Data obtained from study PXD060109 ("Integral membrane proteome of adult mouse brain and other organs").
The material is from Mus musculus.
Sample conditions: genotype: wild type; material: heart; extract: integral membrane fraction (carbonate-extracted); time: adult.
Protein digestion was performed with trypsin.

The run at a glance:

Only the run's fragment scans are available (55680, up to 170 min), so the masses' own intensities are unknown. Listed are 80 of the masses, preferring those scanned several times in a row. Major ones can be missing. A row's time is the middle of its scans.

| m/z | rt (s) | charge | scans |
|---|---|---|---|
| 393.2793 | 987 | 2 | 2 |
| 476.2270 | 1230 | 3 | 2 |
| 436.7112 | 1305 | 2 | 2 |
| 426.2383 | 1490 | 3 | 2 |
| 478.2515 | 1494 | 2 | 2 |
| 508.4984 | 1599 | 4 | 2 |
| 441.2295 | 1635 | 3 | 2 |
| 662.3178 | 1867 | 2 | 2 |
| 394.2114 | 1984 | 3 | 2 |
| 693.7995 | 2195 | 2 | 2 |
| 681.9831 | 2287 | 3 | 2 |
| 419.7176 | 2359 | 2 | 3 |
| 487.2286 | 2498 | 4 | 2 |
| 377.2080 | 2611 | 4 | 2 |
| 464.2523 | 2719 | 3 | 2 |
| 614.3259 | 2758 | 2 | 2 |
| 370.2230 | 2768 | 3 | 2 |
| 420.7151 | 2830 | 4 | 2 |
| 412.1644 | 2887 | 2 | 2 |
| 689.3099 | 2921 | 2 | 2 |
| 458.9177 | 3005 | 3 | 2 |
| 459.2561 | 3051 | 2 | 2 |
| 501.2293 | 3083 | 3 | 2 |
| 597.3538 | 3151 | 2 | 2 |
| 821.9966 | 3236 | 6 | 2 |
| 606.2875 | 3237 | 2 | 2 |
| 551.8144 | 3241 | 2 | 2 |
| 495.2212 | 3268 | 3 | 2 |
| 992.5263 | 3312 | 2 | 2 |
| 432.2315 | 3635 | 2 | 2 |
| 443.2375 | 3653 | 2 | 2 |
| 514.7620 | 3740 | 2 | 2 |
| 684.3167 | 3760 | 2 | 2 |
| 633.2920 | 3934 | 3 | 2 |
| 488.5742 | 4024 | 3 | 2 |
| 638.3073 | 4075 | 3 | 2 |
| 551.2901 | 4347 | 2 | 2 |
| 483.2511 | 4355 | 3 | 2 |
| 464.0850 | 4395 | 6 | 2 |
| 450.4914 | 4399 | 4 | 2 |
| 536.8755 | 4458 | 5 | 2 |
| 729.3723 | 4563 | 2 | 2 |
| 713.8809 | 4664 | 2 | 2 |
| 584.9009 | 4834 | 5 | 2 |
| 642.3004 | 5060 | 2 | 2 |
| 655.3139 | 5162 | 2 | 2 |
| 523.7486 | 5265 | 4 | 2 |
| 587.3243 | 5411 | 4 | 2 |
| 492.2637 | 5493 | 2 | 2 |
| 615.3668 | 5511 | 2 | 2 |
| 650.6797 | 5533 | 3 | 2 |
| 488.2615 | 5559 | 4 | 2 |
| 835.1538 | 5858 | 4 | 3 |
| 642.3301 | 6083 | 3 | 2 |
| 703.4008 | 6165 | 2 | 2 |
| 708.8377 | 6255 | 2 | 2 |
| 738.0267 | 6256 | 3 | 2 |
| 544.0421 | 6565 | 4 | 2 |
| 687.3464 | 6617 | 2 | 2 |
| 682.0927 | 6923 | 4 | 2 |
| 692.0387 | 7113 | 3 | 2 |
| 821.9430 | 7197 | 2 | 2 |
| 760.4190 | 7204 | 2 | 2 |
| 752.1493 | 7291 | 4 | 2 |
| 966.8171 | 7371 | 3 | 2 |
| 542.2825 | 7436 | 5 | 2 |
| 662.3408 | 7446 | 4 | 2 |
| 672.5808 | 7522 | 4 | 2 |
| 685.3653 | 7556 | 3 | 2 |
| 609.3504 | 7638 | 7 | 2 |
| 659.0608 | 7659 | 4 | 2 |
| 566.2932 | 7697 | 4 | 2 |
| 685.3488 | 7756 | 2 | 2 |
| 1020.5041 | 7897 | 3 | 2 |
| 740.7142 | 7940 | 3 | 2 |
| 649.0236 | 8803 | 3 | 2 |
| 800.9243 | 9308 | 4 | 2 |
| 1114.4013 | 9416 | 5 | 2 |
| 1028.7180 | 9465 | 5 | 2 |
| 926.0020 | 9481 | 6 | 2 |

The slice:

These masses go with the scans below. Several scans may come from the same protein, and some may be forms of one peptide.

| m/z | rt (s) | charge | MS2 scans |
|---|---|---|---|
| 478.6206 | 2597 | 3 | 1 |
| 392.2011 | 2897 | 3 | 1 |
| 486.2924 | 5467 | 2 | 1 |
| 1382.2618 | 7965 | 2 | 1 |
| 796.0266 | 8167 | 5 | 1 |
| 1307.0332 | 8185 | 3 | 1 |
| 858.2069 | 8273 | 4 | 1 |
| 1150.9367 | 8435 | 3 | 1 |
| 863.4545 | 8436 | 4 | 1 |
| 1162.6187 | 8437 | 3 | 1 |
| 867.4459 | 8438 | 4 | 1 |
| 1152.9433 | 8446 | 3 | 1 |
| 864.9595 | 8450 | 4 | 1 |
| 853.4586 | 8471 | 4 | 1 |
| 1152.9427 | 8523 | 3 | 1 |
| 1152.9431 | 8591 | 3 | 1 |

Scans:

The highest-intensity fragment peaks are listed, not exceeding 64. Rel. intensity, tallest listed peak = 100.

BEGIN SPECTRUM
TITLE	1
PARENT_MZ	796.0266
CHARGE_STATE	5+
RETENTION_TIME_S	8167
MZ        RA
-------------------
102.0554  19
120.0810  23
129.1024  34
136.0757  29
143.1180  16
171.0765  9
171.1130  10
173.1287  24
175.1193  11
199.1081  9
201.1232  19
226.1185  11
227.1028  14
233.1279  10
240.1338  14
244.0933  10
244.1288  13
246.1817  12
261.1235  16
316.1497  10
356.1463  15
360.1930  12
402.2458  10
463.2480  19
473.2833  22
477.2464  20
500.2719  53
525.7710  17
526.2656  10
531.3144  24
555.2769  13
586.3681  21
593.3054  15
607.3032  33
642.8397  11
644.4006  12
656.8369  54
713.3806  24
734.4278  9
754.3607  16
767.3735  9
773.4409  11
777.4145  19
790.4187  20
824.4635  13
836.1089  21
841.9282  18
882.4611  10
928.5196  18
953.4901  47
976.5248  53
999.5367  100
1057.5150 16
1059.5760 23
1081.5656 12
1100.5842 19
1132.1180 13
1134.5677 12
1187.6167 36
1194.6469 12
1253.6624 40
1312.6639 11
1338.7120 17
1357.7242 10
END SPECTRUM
Fragment assignments:
246.1817  y2 +KV
531.3144  y5 +GLD
644.4006  y6 +L
773.4409  y7 +E
999.5367  y9 +PE
500.2719  y9^2
1100.5842  y10 +T
1187.6167  y11 +S
1357.7242  y13 +GI
226.1185  b3 +AGP
790.4187  b7
953.4901  b8 +Y
477.2464  b8^2
525.7710  b9^2 +P
607.3032  b10^2 +Y
1312.6639  b11 +V
656.8369  b11^2
713.3806  b12^2 +I
777.4145  b13^2 +Q
841.9282  b14^2 +E
976.5248  b16^2 +LR
1132.1180  b19^2 +PTL
1253.6624  b21^2 +NE
836.1089  b21^3
1338.7120  b23^2 +LG
143.1180  LG-CO internal
171.1130  LG internal
173.1287  IS-CO internal
199.1081  PT internal
201.1232  IS internal
227.1028  PE internal
233.1279  YP-CO internal
244.0933  NE internal
244.1288  DK internal
261.1235  YP internal
356.1463  PEE internal
360.1930  PYV internal
555.2769  PTLNE internal
102.0554  immonium E
136.0757  immonium Y
Call: AGPHK[+57.0215]EIYPYVIQELRPTLNELGISTPEELGLDKV
Confidence in the match: 40%
Other contenders: AGPH[+57.0215]KEIYPYVIQELRPTLNELGISTPEELGLDKV, 30%; something unlisted, 30%
The site of the modification is ambiguous.
Source protein: Cytochrome c oxidase subunit 5A, mitochondrial (Cox5a, P12787), if the peptide is right

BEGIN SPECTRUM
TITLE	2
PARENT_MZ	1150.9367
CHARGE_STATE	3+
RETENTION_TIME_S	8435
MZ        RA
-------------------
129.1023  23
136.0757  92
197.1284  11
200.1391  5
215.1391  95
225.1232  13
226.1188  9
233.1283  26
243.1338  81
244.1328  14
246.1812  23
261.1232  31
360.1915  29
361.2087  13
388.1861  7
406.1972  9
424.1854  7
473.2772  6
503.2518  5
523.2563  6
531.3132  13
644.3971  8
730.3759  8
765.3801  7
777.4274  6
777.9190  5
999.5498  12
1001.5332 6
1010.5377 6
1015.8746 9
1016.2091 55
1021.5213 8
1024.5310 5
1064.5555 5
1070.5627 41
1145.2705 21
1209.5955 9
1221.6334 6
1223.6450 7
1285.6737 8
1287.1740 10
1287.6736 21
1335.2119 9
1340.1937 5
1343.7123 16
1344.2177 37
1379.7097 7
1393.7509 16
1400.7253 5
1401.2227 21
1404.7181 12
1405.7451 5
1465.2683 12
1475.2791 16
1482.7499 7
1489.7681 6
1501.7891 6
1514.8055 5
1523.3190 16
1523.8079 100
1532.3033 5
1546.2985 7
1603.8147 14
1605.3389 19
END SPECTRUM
Fragment assignments:
246.1812  y2 +KV
361.2087  y3 +D
531.3132  y5 +GL
644.3971  y6 +L
1021.5213  y9 +PE[+21.9819]E
1209.5955  y11 +ST
1379.7097  y13 +GI
1287.1740  y23^2
1343.7123  y24^2 +I
1523.3190  y27^2 +PYV
1015.8746  y27^3
243.1338  b2 +EI
406.1972  b3 +Y
503.2518  b4 +P
765.3801  b6 +YV
1501.7891  b12
1603.8147  y15-H2O
1335.2119  y24-NH3^2
1514.8055  y27-NH3^2
225.1232  b2-H2O
388.1861  b3-H2O
215.1391  a2
1145.2705  prec-NH3^3
233.1283  YP-CO internal
261.1232  YP internal
360.1915  PYV internal
424.1854  YPY internal
473.2772  PYVI internal
523.2563  YPYV internal
730.3759  PYVIQE internal
136.0757  immonium Y
1287.6736  y23^2 isotope
1344.2177  y24^2 isotope
Call: EIYPYVIQELRPTLNELGISTPEELGLDKV plus a sodium ion in place of a proton (+21.982 Da), site not determined
Confidence in the match: 40%
Other contenders: something unlisted, 60%
Source protein: Cytochrome c oxidase subunit 5A, mitochondrial (Cox5a, P12787), if the peptide is right

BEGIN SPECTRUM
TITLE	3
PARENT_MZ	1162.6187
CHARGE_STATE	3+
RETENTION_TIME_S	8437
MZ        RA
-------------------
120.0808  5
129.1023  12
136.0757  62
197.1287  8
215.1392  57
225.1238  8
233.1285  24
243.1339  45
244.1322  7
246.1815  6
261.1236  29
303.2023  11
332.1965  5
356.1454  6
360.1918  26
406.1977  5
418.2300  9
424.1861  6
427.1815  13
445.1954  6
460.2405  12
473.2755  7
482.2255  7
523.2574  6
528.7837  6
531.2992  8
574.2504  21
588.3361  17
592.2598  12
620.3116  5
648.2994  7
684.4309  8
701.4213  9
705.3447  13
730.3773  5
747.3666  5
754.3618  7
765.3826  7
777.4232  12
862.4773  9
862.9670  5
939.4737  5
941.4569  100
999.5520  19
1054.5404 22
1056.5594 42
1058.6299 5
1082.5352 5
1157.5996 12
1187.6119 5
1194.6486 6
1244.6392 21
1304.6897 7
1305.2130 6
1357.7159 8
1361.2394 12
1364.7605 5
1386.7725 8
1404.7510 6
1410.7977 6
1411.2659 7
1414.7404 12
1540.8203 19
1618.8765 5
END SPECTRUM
Fragment assignments:
303.2023  y2 +K[+57.0215]V
418.2300  y3 +D
588.3361  y5 +GL
701.4213  y6 +L
1056.5594  y9 +PEE
528.7837  y9^2
1157.5996  y10 +T
1244.6392  y11 +S
1357.7159  y12 +I
1414.7404  y13 +G
1304.6897  y23^2
1361.2394  y24^2 +I
1540.8203  y27^2 +PYV
243.1339  b2 +EI
406.1977  b3 +Y
765.3826  b6 +PYV
1404.7510  b11
225.1238  b2-H2O
648.2994  b5-H2O
747.3666  b6-H2O
215.1392  a2
233.1285  YP-CO internal
261.1236  YP internal
356.1454  PEE internal
360.1918  PYV internal
424.1861  YPY internal
473.2755  PYVI internal
523.2574  YPYV internal
730.3773  PYVIQE internal
136.0757  immonium Y
Call: EIYPYVIQELRPTLNELGISTPEELGLDK[+57.0215]V
Confidence in the match: 65%
Other contenders: EIYPYVIQELRPTLNELGISTPEELGLD[+57.0215]KV, 5%; something unlisted, 30%
The site of the modification is ambiguous.
Source protein: Cytochrome c oxidase subunit 5A, mitochondrial (Cox5a, P12787), if the peptide is right

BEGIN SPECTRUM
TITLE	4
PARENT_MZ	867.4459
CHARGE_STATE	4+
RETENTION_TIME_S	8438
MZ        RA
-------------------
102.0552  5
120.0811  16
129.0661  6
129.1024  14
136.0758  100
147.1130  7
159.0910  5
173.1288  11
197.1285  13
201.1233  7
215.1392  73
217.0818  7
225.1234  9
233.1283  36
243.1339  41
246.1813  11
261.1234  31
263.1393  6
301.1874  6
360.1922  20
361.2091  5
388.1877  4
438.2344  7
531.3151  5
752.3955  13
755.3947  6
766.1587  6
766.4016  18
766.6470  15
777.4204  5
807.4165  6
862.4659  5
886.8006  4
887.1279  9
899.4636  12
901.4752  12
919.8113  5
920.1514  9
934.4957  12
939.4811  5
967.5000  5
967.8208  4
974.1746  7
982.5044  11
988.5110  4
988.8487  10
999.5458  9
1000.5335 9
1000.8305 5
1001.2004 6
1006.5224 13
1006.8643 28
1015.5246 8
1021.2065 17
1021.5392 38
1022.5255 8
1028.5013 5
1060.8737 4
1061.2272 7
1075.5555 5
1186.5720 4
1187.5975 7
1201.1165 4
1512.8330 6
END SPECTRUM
Fragment assignments:
246.1813  y2 +KV
361.2091  y3 +D
531.3151  y5 +GL
999.5458  y9
901.4752  y24^3
934.4957  y25^3 +V
988.8487  y26^3 +Y
1021.2065  y27^3 +P
1075.5555  y28^3 +Y
243.1339  b2 +EI
1006.5224  b8
982.5044  y9-NH3
225.1234  b2-H2O
388.1877  b3-H2O
988.5110  b8-H2O
102.0552  a1
215.1392  a2
173.1288  IS-CO internal
201.1233  IS internal
233.1283  YP-CO internal
261.1234  YP internal
263.1393  YV internal
360.1922  PYV internal
136.0758  immonium Y
1021.5392  y27^3 isotope
Call: EIYPYVIQELRPTLNELGISTPEELGLDKV and a calcium ion in place of two protons (+37.947 Da), position not fixed by the fragments
Confidence in the match: 40%
Other contenders: something unlisted, 60%
Source protein: Cytochrome c oxidase subunit 5A, mitochondrial (Cox5a, P12787), if the peptide is right

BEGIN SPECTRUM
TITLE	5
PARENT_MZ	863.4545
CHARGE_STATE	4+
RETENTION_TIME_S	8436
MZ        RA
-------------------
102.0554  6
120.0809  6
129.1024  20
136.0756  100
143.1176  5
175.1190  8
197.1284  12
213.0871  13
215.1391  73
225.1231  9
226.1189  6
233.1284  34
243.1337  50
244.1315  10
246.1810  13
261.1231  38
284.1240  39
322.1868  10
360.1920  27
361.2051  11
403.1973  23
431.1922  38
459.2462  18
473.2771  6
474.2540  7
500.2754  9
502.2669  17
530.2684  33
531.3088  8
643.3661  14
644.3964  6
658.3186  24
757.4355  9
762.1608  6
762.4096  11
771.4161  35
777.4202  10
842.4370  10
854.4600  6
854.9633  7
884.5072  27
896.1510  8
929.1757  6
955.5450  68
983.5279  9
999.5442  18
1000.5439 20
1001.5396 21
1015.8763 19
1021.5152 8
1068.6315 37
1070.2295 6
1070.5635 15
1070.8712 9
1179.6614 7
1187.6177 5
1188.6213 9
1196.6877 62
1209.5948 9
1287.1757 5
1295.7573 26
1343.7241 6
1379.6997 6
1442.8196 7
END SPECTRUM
Fragment assignments:
246.1810  y2 +KV
361.2051  y3 +D
531.3088  y5 +GL
644.3964  y6 +L
1021.5152  y9 +PE[+21.9819]E
1209.5948  y11 +ST
1379.6997  y13 +GI
1287.1757  y23^2
1343.7241  y24^2 +I
896.1510  y24^3
929.1757  y25^3 +V
983.5279  y26^3 +Y
1015.8763  y27^3 +P
762.1608  y27^4
1070.2295  y28^3 +Y
243.1337  b2 +EI
225.1231  b2-H2O
102.0554  a1
215.1391  a2
360.1920  PYV internal
473.2771  PYVI internal
136.0756  immonium Y
762.4096  y27^4 isotope
1070.5635  y28^3 isotope
Call: EIYPYVIQELRPTLNELGISTPEELGLDKV with a sodium ion in place of a proton (+21.982 Da) (unlocalised)
Confidence in the match: 40%
Other contenders: something unlisted, 60%
Source protein: Cytochrome c oxidase subunit 5A, mitochondrial (Cox5a, P12787), if the peptide is right

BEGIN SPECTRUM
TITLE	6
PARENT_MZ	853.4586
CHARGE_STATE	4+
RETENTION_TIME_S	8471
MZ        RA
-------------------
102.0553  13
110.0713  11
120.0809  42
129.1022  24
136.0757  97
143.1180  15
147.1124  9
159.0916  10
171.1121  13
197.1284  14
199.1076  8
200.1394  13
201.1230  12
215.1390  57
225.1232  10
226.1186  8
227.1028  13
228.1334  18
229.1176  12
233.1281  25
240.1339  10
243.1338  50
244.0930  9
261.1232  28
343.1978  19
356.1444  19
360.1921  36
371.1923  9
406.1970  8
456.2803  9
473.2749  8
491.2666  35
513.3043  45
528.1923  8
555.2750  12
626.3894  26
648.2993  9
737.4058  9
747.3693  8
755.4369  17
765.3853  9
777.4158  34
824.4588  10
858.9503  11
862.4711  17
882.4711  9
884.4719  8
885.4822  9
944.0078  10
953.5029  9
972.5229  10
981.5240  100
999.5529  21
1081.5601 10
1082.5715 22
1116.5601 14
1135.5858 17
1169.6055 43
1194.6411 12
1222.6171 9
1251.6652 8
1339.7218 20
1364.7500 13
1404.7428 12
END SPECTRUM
Fragment assignments:
343.1978  y3 +D[-18.0106]KV
456.2803  y4 +L
513.3043  y5 +G
626.3894  y6 +L
755.4369  y7 +E
884.4719  y8 +E
981.5240  y9 +P
491.2666  y9^2
1082.5715  y10 +T
1169.6055  y11 +S
1339.7218  y13 +GI
243.1338  b2 +EI
406.1970  b3 +Y
765.3853  b6 +PYV
1404.7428  b11
1194.6411  y22-NH3^2
1364.7500  y25-NH3^2
225.1232  b2-H2O
648.2993  b5-H2O
747.3693  b6-H2O
102.0553  a1
215.1390  a2
143.1180  LG-CO internal
171.1121  LG internal
199.1076  PT internal
200.1394  LN-CO internal
201.1230  IS internal
226.1186  D[-18.0106]K internal
227.1028  PE internal
228.1334  LN internal
233.1281  YP-CO internal
244.0930  NE internal
261.1232  YP internal
356.1444  PEE internal
360.1921  PYV internal
371.1923  IQE internal
473.2749  PYVI internal
555.2750  PTLNE internal
136.0757  immonium Y
Call: EIYPYVIQELRPTLNELGISTPEELGLD[-18.0106]KV
Confidence in the match: 85%
Other contenders: something unlisted, 15%
Source protein: Cytochrome c oxidase subunit 5A, mitochondrial (Cox5a, P12787)

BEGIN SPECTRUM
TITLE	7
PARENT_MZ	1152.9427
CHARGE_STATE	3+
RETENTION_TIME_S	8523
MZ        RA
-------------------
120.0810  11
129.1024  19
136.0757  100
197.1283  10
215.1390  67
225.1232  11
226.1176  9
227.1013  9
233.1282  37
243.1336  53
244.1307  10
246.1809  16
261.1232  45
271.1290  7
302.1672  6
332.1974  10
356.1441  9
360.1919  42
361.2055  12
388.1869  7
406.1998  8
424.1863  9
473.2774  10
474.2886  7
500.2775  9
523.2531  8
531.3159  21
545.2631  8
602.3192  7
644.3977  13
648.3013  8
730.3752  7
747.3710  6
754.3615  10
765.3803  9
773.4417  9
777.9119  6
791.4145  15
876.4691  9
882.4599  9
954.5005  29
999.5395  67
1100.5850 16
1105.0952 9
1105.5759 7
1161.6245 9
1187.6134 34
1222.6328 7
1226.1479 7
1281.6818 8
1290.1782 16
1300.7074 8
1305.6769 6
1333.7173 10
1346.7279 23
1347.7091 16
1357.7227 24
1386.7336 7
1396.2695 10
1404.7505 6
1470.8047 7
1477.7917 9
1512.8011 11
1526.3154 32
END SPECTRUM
Compared with scan 6, the neutral mass is about 46.00 Da heavier. Shared peaks include scan 6's b2, b3, b6 and b11.
Fragment assignments:
246.1809  y2 +KV
361.2055  y3 +D
474.2886  y4 +L
531.3159  y5 +G
644.3977  y6 +L
773.4417  y7 +E
999.5395  y9 +PE
500.2775  y9^2
1100.5850  y10 +T
1187.6134  y11 +S
1300.7074  y12 +I
1357.7227  y13 +G
1470.8047  y14 +L
1105.0952  y20^2
1161.6245  y21^2 +L
1226.1479  y22^2 +E
1290.1782  y23^2 +Q
1346.7279  y24^2 +I
1396.2695  y25^2 +V
1477.7917  y26^2 +Y
1526.3154  y27^2 +P
243.1336  b2 +EI
406.1998  b3 +Y
765.3803  b6 +PYV
1404.7505  b11
791.4145  y15-H2O^2
1281.6818  y23-NH3^2
225.1232  b2-H2O
388.1869  b3-H2O
648.3013  b5-H2O
747.3710  b6-H2O
1386.7336  b11-H2O
215.1390  a2
227.1013  PT[+27.9949] internal
233.1282  YP-CO internal
244.1307  DK internal
261.1232  YP internal
356.1441  PEE internal
360.1919  PYV internal
424.1863  YPY internal
473.2774  PYVI internal
523.2531  YPYV internal
730.3752  PYVIQE internal
136.0757  immonium Y
Call: EIYPYVIQELRPT[+27.9949]LNELGISTPEELGLDKV
Confidence in the match: 80%
Other contenders: something unlisted, 20%
Source protein: Cytochrome c oxidase subunit 5A, mitochondrial (Cox5a, P12787), if the peptide is right

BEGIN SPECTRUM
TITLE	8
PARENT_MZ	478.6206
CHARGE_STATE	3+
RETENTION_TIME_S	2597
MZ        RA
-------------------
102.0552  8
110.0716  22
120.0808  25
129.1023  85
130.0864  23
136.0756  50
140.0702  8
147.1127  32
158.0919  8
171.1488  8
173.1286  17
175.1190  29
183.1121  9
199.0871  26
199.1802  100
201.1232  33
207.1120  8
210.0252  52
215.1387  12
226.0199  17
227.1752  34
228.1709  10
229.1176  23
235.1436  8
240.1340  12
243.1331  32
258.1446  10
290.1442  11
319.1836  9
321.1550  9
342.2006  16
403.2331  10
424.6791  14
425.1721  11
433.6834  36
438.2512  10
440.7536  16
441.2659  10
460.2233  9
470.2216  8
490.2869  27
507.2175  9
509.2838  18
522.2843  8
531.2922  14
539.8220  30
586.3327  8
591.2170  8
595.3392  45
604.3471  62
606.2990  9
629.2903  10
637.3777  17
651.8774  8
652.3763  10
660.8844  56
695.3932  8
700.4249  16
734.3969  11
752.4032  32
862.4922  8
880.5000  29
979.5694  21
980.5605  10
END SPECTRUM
Fragment assignments:
147.1127  y1 +K
509.2838  y5
637.3777  y6 +K
752.4032  y7 +D
880.5000  y8 +K
440.7536  y8^2
979.5694  y9 +V
490.2869  y9^2
539.8220  y10^2 +V
604.3471  y11^2 +E
403.2331  y11^3
660.8844  y12^2 +L
227.1752  b2 +IL
129.1023  y1-H2O
130.0864  y1-NH3
734.3969  y7-H2O
862.4922  y8-H2O
595.3392  y11-H2O^2
651.8774  y12-H2O^2
652.3763  y12-NH3^2
199.1802  a2
201.1232  EV-CO internal
215.1387  LE-CO internal
228.1709  VK internal
229.1176  EV internal
243.1331  LE internal
342.2006  LEV internal
102.0552  immonium E
110.0716  immonium H
Call: ILEVVKDKAGPHK
Confidence in the match: 99%
Source protein: Cytochrome c oxidase subunit 5A, mitochondrial (Cox5a, P12787)

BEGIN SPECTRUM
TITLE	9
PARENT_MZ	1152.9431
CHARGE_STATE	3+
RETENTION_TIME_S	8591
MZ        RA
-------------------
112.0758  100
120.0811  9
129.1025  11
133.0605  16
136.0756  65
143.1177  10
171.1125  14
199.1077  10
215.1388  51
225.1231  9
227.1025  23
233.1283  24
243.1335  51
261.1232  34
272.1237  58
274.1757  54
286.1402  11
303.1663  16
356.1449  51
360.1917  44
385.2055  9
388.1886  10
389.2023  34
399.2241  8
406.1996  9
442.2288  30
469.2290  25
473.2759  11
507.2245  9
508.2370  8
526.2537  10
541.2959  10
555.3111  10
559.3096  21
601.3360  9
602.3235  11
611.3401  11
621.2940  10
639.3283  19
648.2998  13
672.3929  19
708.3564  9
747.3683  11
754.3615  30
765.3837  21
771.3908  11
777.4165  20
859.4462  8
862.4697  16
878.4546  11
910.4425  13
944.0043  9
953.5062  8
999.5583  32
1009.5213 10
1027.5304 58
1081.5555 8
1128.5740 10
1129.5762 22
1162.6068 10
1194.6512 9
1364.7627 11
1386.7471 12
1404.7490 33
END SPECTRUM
Fragment assignments:
274.1757  y2 +K[+27.9949]V
389.2023  y3 +D
559.3096  y5 +GL
672.3929  y6 +L
1027.5304  y9 +PEE
1128.5740  y10 +T
243.1335  b2 +EI
406.1996  b3 +Y
765.3837  b6 +PYV
878.4546  b7 +I
1404.7490  b11
541.2959  y5-H2O
1009.5213  y9-H2O
225.1231  b2-H2O
388.1886  b3-H2O
648.2998  b5-H2O
747.3683  b6-H2O
1386.7471  b11-H2O
215.1388  a2
286.1402  STP internal
356.1449  PEE internal
360.1917  PYV internal
385.2055  LDK[+27.9949] internal
399.2241  ISTP internal
442.2288  GLDK[+27.9949] internal
469.2290  PEEL internal
473.2759  PYVI internal
526.2537  PEELG internal
601.3360  PYVIQ internal
136.0756  immonium Y
Call: EIYPYVIQELRPTLNELGISTPEELGLDK[+27.9949]V
Confidence in the match: 40%
Other contenders: something unlisted, 60%
Source protein: Cytochrome c oxidase subunit 5A, mitochondrial (Cox5a, P12787), if the peptide is right

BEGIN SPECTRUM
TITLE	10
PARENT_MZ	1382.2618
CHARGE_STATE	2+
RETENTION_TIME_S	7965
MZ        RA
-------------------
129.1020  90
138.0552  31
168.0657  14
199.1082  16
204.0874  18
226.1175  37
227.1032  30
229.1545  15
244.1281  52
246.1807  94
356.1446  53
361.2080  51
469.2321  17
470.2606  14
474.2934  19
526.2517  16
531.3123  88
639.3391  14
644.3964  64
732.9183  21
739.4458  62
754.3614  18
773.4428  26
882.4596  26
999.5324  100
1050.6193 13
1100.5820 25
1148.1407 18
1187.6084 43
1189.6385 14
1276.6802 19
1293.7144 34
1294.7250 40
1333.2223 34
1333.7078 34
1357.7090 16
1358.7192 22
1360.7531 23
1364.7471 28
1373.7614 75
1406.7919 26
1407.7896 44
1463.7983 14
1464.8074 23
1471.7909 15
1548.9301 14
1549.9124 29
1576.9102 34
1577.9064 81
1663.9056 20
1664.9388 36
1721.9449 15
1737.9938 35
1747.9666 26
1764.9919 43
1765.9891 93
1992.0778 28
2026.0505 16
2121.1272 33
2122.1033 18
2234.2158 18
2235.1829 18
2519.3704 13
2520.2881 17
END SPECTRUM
Fragment assignments:
246.1807  y2 +KV
361.2080  y3 +D
474.2934  y4 +L
531.3123  y5 +G
644.3964  y6 +L
773.4428  y7 +E
999.5324  y9 +PE
1100.5820  y10 +T
1187.6084  y11 +S
1357.7090  y13 +GI
470.2606  b4
739.4458  b6 +LR
1050.6193  b9 +PTL
1293.7144  b11 +NE
1406.7919  b12 +L
1463.7983  b13 +G
1576.9102  b14 +I
1663.9056  b15 +S
1764.9919  b16 +T
229.1545  y2-NH3
1276.6802  b11-NH3
1747.9666  b16-NH3
1373.7614  prec-NH3^2
199.1082  PT internal
227.1032  PE internal
244.1281  DK internal
356.1446  PEE internal
469.2321  PEEL internal
526.2517  PEELG internal
1294.7250  b11 isotope
1358.7192  y13 isotope
1464.8074  b13 isotope
Call: VIQELRPTLNELGISTPEELGLDKV
Confidence in the match: 99%
Source protein: Cytochrome c oxidase subunit 5A, mitochondrial (Cox5a, P12787)

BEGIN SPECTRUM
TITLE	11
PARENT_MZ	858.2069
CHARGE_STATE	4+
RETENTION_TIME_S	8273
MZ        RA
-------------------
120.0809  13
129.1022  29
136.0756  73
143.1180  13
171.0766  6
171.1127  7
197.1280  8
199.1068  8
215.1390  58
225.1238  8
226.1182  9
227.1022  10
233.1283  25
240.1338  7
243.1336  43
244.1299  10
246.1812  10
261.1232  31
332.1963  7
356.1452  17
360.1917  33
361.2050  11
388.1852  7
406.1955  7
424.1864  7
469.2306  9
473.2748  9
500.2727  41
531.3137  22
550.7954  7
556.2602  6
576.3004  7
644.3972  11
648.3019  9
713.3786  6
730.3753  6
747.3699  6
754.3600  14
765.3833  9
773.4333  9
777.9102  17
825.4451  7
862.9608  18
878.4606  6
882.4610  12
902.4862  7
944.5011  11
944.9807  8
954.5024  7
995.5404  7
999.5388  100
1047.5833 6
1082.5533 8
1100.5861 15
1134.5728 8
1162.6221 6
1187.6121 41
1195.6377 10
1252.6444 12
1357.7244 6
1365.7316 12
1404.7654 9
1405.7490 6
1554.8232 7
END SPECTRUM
Against scan 6, this peptide measures about 18.99 Da heavier. Shared peaks include scan 6's b2, b3, b6 and b11.
Fragment assignments:
246.1812  y2 +KV
361.2050  y3 +D
531.3137  y5 +GL
644.3972  y6 +L
773.4333  y7 +E
902.4862  y8 +E
999.5388  y9 +P
500.2727  y9^2
1100.5861  y10 +T
550.7954  y10^2
1187.6121  y11 +S
1357.7244  y13 +GI
243.1336  b2 +EI
406.1955  b3 +Y
765.3833  b6 +PYV
878.4606  b7 +I
1404.7654  b11
225.1238  b2-H2O
388.1852  b3-H2O
648.3019  b5-H2O
747.3699  b6-H2O
215.1390  a2
143.1180  LG-CO internal
171.1127  LG internal
199.1068  PT internal
227.1022  PE internal
233.1283  YP-CO internal
244.1299  DK internal
261.1232  YP internal
356.1452  PEE internal
360.1917  PYV internal
424.1864  YPY internal
469.2306  PEEL internal
473.2748  PYVI internal
556.2602  PTLN[+0.9840]E internal
730.3753  PYVIQE internal
136.0756  immonium Y
Call: EIYPYVIQELRPTLN[+0.9840]ELGISTPEELGLDKV
Confidence in the match: 65%
Other contenders: EIYPYVIQ[+0.9840]ELRPTLNELGISTPEELGLDKV, 20%; something unlisted, 15%
The site of the modification is ambiguous.
Source protein: Cytochrome c oxidase subunit 5A, mitochondrial (Cox5a, P12787)

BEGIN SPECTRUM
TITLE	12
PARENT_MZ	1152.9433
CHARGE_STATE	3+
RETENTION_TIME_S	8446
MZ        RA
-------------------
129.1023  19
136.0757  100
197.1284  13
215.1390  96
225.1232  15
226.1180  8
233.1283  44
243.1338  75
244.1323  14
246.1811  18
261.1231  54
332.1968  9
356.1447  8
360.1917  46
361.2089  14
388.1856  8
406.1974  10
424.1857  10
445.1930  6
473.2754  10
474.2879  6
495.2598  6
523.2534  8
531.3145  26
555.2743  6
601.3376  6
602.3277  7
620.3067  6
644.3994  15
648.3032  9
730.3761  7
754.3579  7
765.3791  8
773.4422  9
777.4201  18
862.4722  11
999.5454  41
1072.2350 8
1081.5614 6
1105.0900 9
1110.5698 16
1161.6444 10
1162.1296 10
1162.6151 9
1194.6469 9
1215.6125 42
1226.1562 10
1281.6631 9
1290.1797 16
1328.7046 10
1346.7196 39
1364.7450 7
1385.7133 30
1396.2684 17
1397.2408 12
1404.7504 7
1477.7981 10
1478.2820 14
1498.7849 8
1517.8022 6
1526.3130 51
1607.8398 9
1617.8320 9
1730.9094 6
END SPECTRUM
Relative to scan 6, this peptide measures about 46.00 Da heavier. Shared peaks include scan 6's b2, b3, b6 and b11. Shifted by that mass: that scan's y11 to 1215.6125, y13 to 1385.7133.
Fragment assignments:
246.1811  y2 +KV
361.2089  y3 +D
474.2879  y4 +L
531.3145  y5 +G
644.3994  y6 +L
773.4422  y7 +E
999.5454  y9 +PE
1215.6125  y11 +ST[+27.9949]
1328.7046  y12 +I
1385.7133  y13 +G
1498.7849  y14 +L
1105.0900  y20^2
1161.6444  y21^2 +L
1226.1562  y22^2 +E
1290.1797  y23^2 +Q
1346.7196  y24^2 +I
1396.2684  y25^2 +V
1477.7981  y26^2 +Y
1526.3130  y27^2 +P
1607.8398  y28^2 +Y
1072.2350  y28^3
243.1338  b2 +EI
406.1974  b3 +Y
765.3791  b6 +PYV
1404.7504  b11
1110.5698  y10-H2O
1281.6631  y23-NH3^2
1517.8022  y27-NH3^2
225.1232  b2-H2O
388.1856  b3-H2O
648.3032  b5-H2O
215.1390  a2
233.1283  YP-CO internal
261.1231  YP internal
356.1447  T[+27.9949]PE internal
360.1917  PYV internal
424.1857  YPY internal
473.2754  PYVI internal
523.2534  YPYV internal
555.2743  PTLNE internal
601.3376  PYVIQ internal
730.3761  PYVIQE internal
136.0757  immonium Y
Call: EIYPYVIQELRPTLNELGIST[+27.9949]PEELGLDKV
Confidence in the match: 65%
Other contenders: EIYPYVIQELRPTLNELGIS[+27.9949]TPEELGLDKV, 25%
The site of the modification is ambiguous.
Source protein: Cytochrome c oxidase subunit 5A, mitochondrial (Cox5a, P12787)

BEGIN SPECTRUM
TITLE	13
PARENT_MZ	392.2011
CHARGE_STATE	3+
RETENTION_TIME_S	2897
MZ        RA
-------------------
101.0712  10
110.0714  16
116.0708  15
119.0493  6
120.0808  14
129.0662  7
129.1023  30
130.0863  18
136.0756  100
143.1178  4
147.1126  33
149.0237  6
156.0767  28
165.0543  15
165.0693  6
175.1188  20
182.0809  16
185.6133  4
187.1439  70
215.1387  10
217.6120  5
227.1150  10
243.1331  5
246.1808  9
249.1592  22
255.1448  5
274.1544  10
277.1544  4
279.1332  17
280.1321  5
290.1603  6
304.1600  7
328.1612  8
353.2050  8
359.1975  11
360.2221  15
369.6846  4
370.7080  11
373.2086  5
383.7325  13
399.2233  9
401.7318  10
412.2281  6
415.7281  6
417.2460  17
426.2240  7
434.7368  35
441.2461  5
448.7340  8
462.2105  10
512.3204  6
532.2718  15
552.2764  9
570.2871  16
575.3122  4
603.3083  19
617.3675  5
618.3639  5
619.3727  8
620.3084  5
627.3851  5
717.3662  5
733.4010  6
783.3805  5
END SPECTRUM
Fragment assignments:
182.0809  y1 +Y
279.1332  y2 +P
552.2764  y9^2
129.0662  b2 +AG
620.3084  b6
733.4010  b7 +I
448.7340  b8^2 +Y
101.0712  a2
110.0714  immonium H
136.0756  immonium Y
Call: AGPHKEIYPY
Confidence in the match: 85%
Other contenders: something unlisted, 15%
Source protein: Cytochrome c oxidase subunit 5A, mitochondrial (Cox5a, P12787)

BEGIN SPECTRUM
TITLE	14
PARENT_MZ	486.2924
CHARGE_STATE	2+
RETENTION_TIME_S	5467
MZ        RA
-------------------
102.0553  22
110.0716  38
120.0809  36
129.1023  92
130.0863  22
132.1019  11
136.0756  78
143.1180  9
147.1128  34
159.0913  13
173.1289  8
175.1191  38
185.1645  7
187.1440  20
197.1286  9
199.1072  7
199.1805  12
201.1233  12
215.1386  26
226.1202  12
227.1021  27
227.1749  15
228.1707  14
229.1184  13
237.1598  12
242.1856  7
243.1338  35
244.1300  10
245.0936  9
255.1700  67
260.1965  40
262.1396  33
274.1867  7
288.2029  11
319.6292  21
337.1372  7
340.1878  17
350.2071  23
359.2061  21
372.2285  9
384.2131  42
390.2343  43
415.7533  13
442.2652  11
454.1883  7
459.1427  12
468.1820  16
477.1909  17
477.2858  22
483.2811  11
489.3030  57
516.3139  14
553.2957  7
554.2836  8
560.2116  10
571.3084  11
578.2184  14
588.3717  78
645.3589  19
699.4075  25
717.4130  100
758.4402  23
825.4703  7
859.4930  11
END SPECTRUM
Fragment assignments:
147.1128  y1 +K
262.1396  y2 +D
390.2343  y3 +K
489.3030  y4 +V
588.3717  y5 +V
717.4130  y6 +E
415.7533  y7^2 +L
255.1700  b2 +[+27.9949]-IL
384.2131  b3 +E
483.2811  b4 +V
825.4703  b7 +VKD
129.1023  y1-H2O
130.0863  y1-NH3
244.1300  y2-H2O
699.4075  y6-H2O
350.2071  y6-H2O^2
237.1598  b2-H2O
227.1749  a2
477.2858  prec-H2O^2
201.1233  EV-CO internal
215.1386  LE-CO internal
228.1707  VK internal
229.1184  EV internal
243.1338  LE internal
442.2652  VVKD internal
102.0553  immonium E
Call: [+27.9949]-ILEVVKDK
Confidence in the match: 85%
Other contenders: something unlisted, 15%
Source protein: Cytochrome c oxidase subunit 5A, mitochondrial (Cox5a, P12787)

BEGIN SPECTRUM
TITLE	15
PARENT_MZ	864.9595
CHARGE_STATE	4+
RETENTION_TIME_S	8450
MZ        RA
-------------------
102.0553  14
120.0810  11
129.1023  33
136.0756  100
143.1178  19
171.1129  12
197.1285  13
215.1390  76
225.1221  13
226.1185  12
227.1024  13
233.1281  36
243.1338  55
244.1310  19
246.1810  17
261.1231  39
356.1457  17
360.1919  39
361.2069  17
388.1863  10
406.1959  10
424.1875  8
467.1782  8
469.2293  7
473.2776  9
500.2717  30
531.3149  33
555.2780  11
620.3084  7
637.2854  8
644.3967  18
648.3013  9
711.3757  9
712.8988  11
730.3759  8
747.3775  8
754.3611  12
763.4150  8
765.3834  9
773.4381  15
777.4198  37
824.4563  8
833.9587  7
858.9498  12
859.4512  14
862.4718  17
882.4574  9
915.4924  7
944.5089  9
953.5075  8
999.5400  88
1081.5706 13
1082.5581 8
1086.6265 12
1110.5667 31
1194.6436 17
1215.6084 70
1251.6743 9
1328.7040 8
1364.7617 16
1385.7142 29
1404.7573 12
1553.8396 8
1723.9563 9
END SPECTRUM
Fragment assignments:
246.1810  y2 +KV
361.2069  y3 +D
531.3149  y5 +GL
644.3967  y6 +L
773.4381  y7 +E
999.5400  y9 +PE
500.2717  y9^2
1215.6084  y11 +ST[+27.9949]
1328.7040  y12 +I
1385.7142  y13 +G
243.1338  b2 +EI
406.1959  b3 +Y
765.3834  b6 +PYV
1404.7573  b11
915.4924  b15^2
1110.5667  y10-H2O
225.1221  b2-H2O
388.1863  b3-H2O
648.3013  b5-H2O
747.3775  b6-H2O
102.0553  a1
215.1390  a2
143.1178  LG-CO internal
171.1129  LG internal
227.1024  T[+27.9949]P internal
233.1281  YP-CO internal
244.1310  DK internal
261.1231  YP internal
356.1457  T[+27.9949]PE internal
360.1919  PYV internal
424.1875  YPY internal
469.2293  PEEL internal
473.2776  PYVI internal
555.2780  PTLNE internal
730.3759  PYVIQE internal
136.0756  immonium Y
Call: EIYPYVIQELRPTLNELGIST[+27.9949]PEELGLDKV
Confidence in the match: 20%
Other contenders: EIYPYVIQELRPTLNELGIS[+27.9949]TPEELGLDKV, 20%; something unlisted, 60%
The site of the modification is ambiguous.
Source protein: Cytochrome c oxidase subunit 5A, mitochondrial (Cox5a, P12787), if the peptide is right

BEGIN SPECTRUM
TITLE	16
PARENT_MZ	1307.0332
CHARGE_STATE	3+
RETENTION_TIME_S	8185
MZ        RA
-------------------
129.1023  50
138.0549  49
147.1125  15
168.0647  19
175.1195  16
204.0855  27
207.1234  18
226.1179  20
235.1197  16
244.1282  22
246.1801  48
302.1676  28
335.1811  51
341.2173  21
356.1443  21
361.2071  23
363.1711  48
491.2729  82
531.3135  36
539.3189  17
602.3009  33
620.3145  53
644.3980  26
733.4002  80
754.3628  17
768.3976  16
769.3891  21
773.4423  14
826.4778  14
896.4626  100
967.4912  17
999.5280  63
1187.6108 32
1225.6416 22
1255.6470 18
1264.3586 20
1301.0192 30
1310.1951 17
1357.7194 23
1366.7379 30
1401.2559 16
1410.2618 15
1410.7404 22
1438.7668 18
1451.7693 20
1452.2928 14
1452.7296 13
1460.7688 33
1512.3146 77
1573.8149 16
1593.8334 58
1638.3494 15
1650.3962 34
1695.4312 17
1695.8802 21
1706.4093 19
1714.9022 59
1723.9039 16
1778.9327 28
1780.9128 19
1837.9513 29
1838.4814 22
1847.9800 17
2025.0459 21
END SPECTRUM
Compared with scan 10, the neutral mass is about 1155.57 Da heavier. Shared peaks include that scan's y2, y3, y5, y6, y7, y9, y11 and y13.
Fragment assignments:
246.1801  y2 +KV
361.2071  y3 +D
531.3135  y5 +GL
644.3980  y6 +L
773.4423  y7 +E
999.5280  y9 +PE
1187.6108  y11 +ST
1357.7194  y13 +GI
2025.0459  y19
1512.3146  y27^2
1593.8334  y28^2 +Y
1650.3962  y29^2 +I
1714.9022  y30^2 +E
1778.9327  y31^2 +K
226.1179  b3 +AGP
363.1711  b4 +H
491.2729  b5 +K
620.3145  b6 +E
733.4002  b7 +I
896.4626  b8 +Y
1255.6470  b11 +PYV
1310.1951  b23^2
1366.7379  b24^2 +I
1410.2618  b25^2 +S
1460.7688  b26^2 +T
1573.8149  b28^2 +PE
1638.3494  b29^2 +E
1695.8802  y16-H2O
1706.4093  y30-NH3^2
1838.4814  y32-H2O^2
602.3009  b6-H2O
1401.2559  b25-H2O^2
1451.7693  b26-H2O^2
1452.2928  b26-NH3^2
335.1811  a4
1301.0192  prec-H2O^3
207.1234  PH-CO internal
235.1197  PH internal
244.1282  DK internal
302.1676  IST internal
341.2173  VIQ internal
356.1443  PEE internal
768.3976  PHKEIY internal
Call: AGPHKEIYPYVIQELRPTLNELGISTPEELGLDKV
Confidence in the match: 99%
Source protein: Cytochrome c oxidase subunit 5A, mitochondrial (Cox5a, P12787)

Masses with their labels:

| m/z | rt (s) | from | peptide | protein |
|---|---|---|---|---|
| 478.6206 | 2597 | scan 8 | ILEVVKDKAGPHK | Cox5a |
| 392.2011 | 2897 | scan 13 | AGPHKEIYPY | Cox5a |
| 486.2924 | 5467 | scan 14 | [+27.9949]-ILEVVKDK | Cox5a |
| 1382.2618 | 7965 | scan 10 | VIQELRPTLNELGISTPEELGLDKV | Cox5a |
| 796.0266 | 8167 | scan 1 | AGPHK[+57.0215]EIYPYVIQELRPTLNELGISTPEELGLDKV (only a guess) | Cox5a, if the peptide is right |
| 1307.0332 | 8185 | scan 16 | AGPHKEIYPYVIQELRPTLNELGISTPEELGLDKV | Cox5a |
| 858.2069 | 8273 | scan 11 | EIYPYVIQELRPTLN[+0.9840]ELGISTPEELGLDKV (site uncertain) | Cox5a |
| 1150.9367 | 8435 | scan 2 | EIYPYVIQELRPTLNELGISTPEELGLDKV plus a sodium ion in place of a proton (+21.982 Da), site not determined (only a guess) | Cox5a, if the peptide is right |
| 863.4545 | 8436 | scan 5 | EIYPYVIQELRPTLNELGISTPEELGLDKV, carrying a sodium ion in place of a proton (+21.982 Da) at an undetermined site (only a guess) | Cox5a, if the peptide is right |
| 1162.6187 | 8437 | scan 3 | EIYPYVIQELRPTLNELGISTPEELGLDK[+57.0215]V (uncertain) | Cox5a, if the peptide is right |
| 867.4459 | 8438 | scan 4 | EIYPYVIQELRPTLNELGISTPEELGLDKV with a calcium ion in place of two protons (+37.947 Da); the site is not settled (only a guess) | Cox5a, if the peptide is right |
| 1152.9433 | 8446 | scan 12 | EIYPYVIQELRPTLNELGIST[+27.9949]PEELGLDKV (site uncertain) | Cox5a |
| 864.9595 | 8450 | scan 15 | EIYPYVIQELRPTLNELGIST[+27.9949]PEELGLDKV (only a guess) | Cox5a, if the peptide is right |
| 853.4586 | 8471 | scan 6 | EIYPYVIQELRPTLNELGISTPEELGLD[-18.0106]KV | Cox5a |
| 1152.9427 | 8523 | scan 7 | EIYPYVIQELRPT[+27.9949]LNELGISTPEELGLDKV (uncertain) | Cox5a, if the peptide is right |
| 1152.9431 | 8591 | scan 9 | EIYPYVIQELRPTLNELGISTPEELGLDK[+27.9949]V (only a guess) | Cox5a, if the peptide is right |

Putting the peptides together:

- Scans 6, 8, 10, 11, 12, 13, 14 and 16: 6 peptides of Cytochrome c oxidase subunit 5A, mitochondrial (Cox5a, P12787). These scans cover residues 104-146 of its 146 residues. Scans 1, 2, 3, 4, 5, 7, 9 and 15 may belong here too.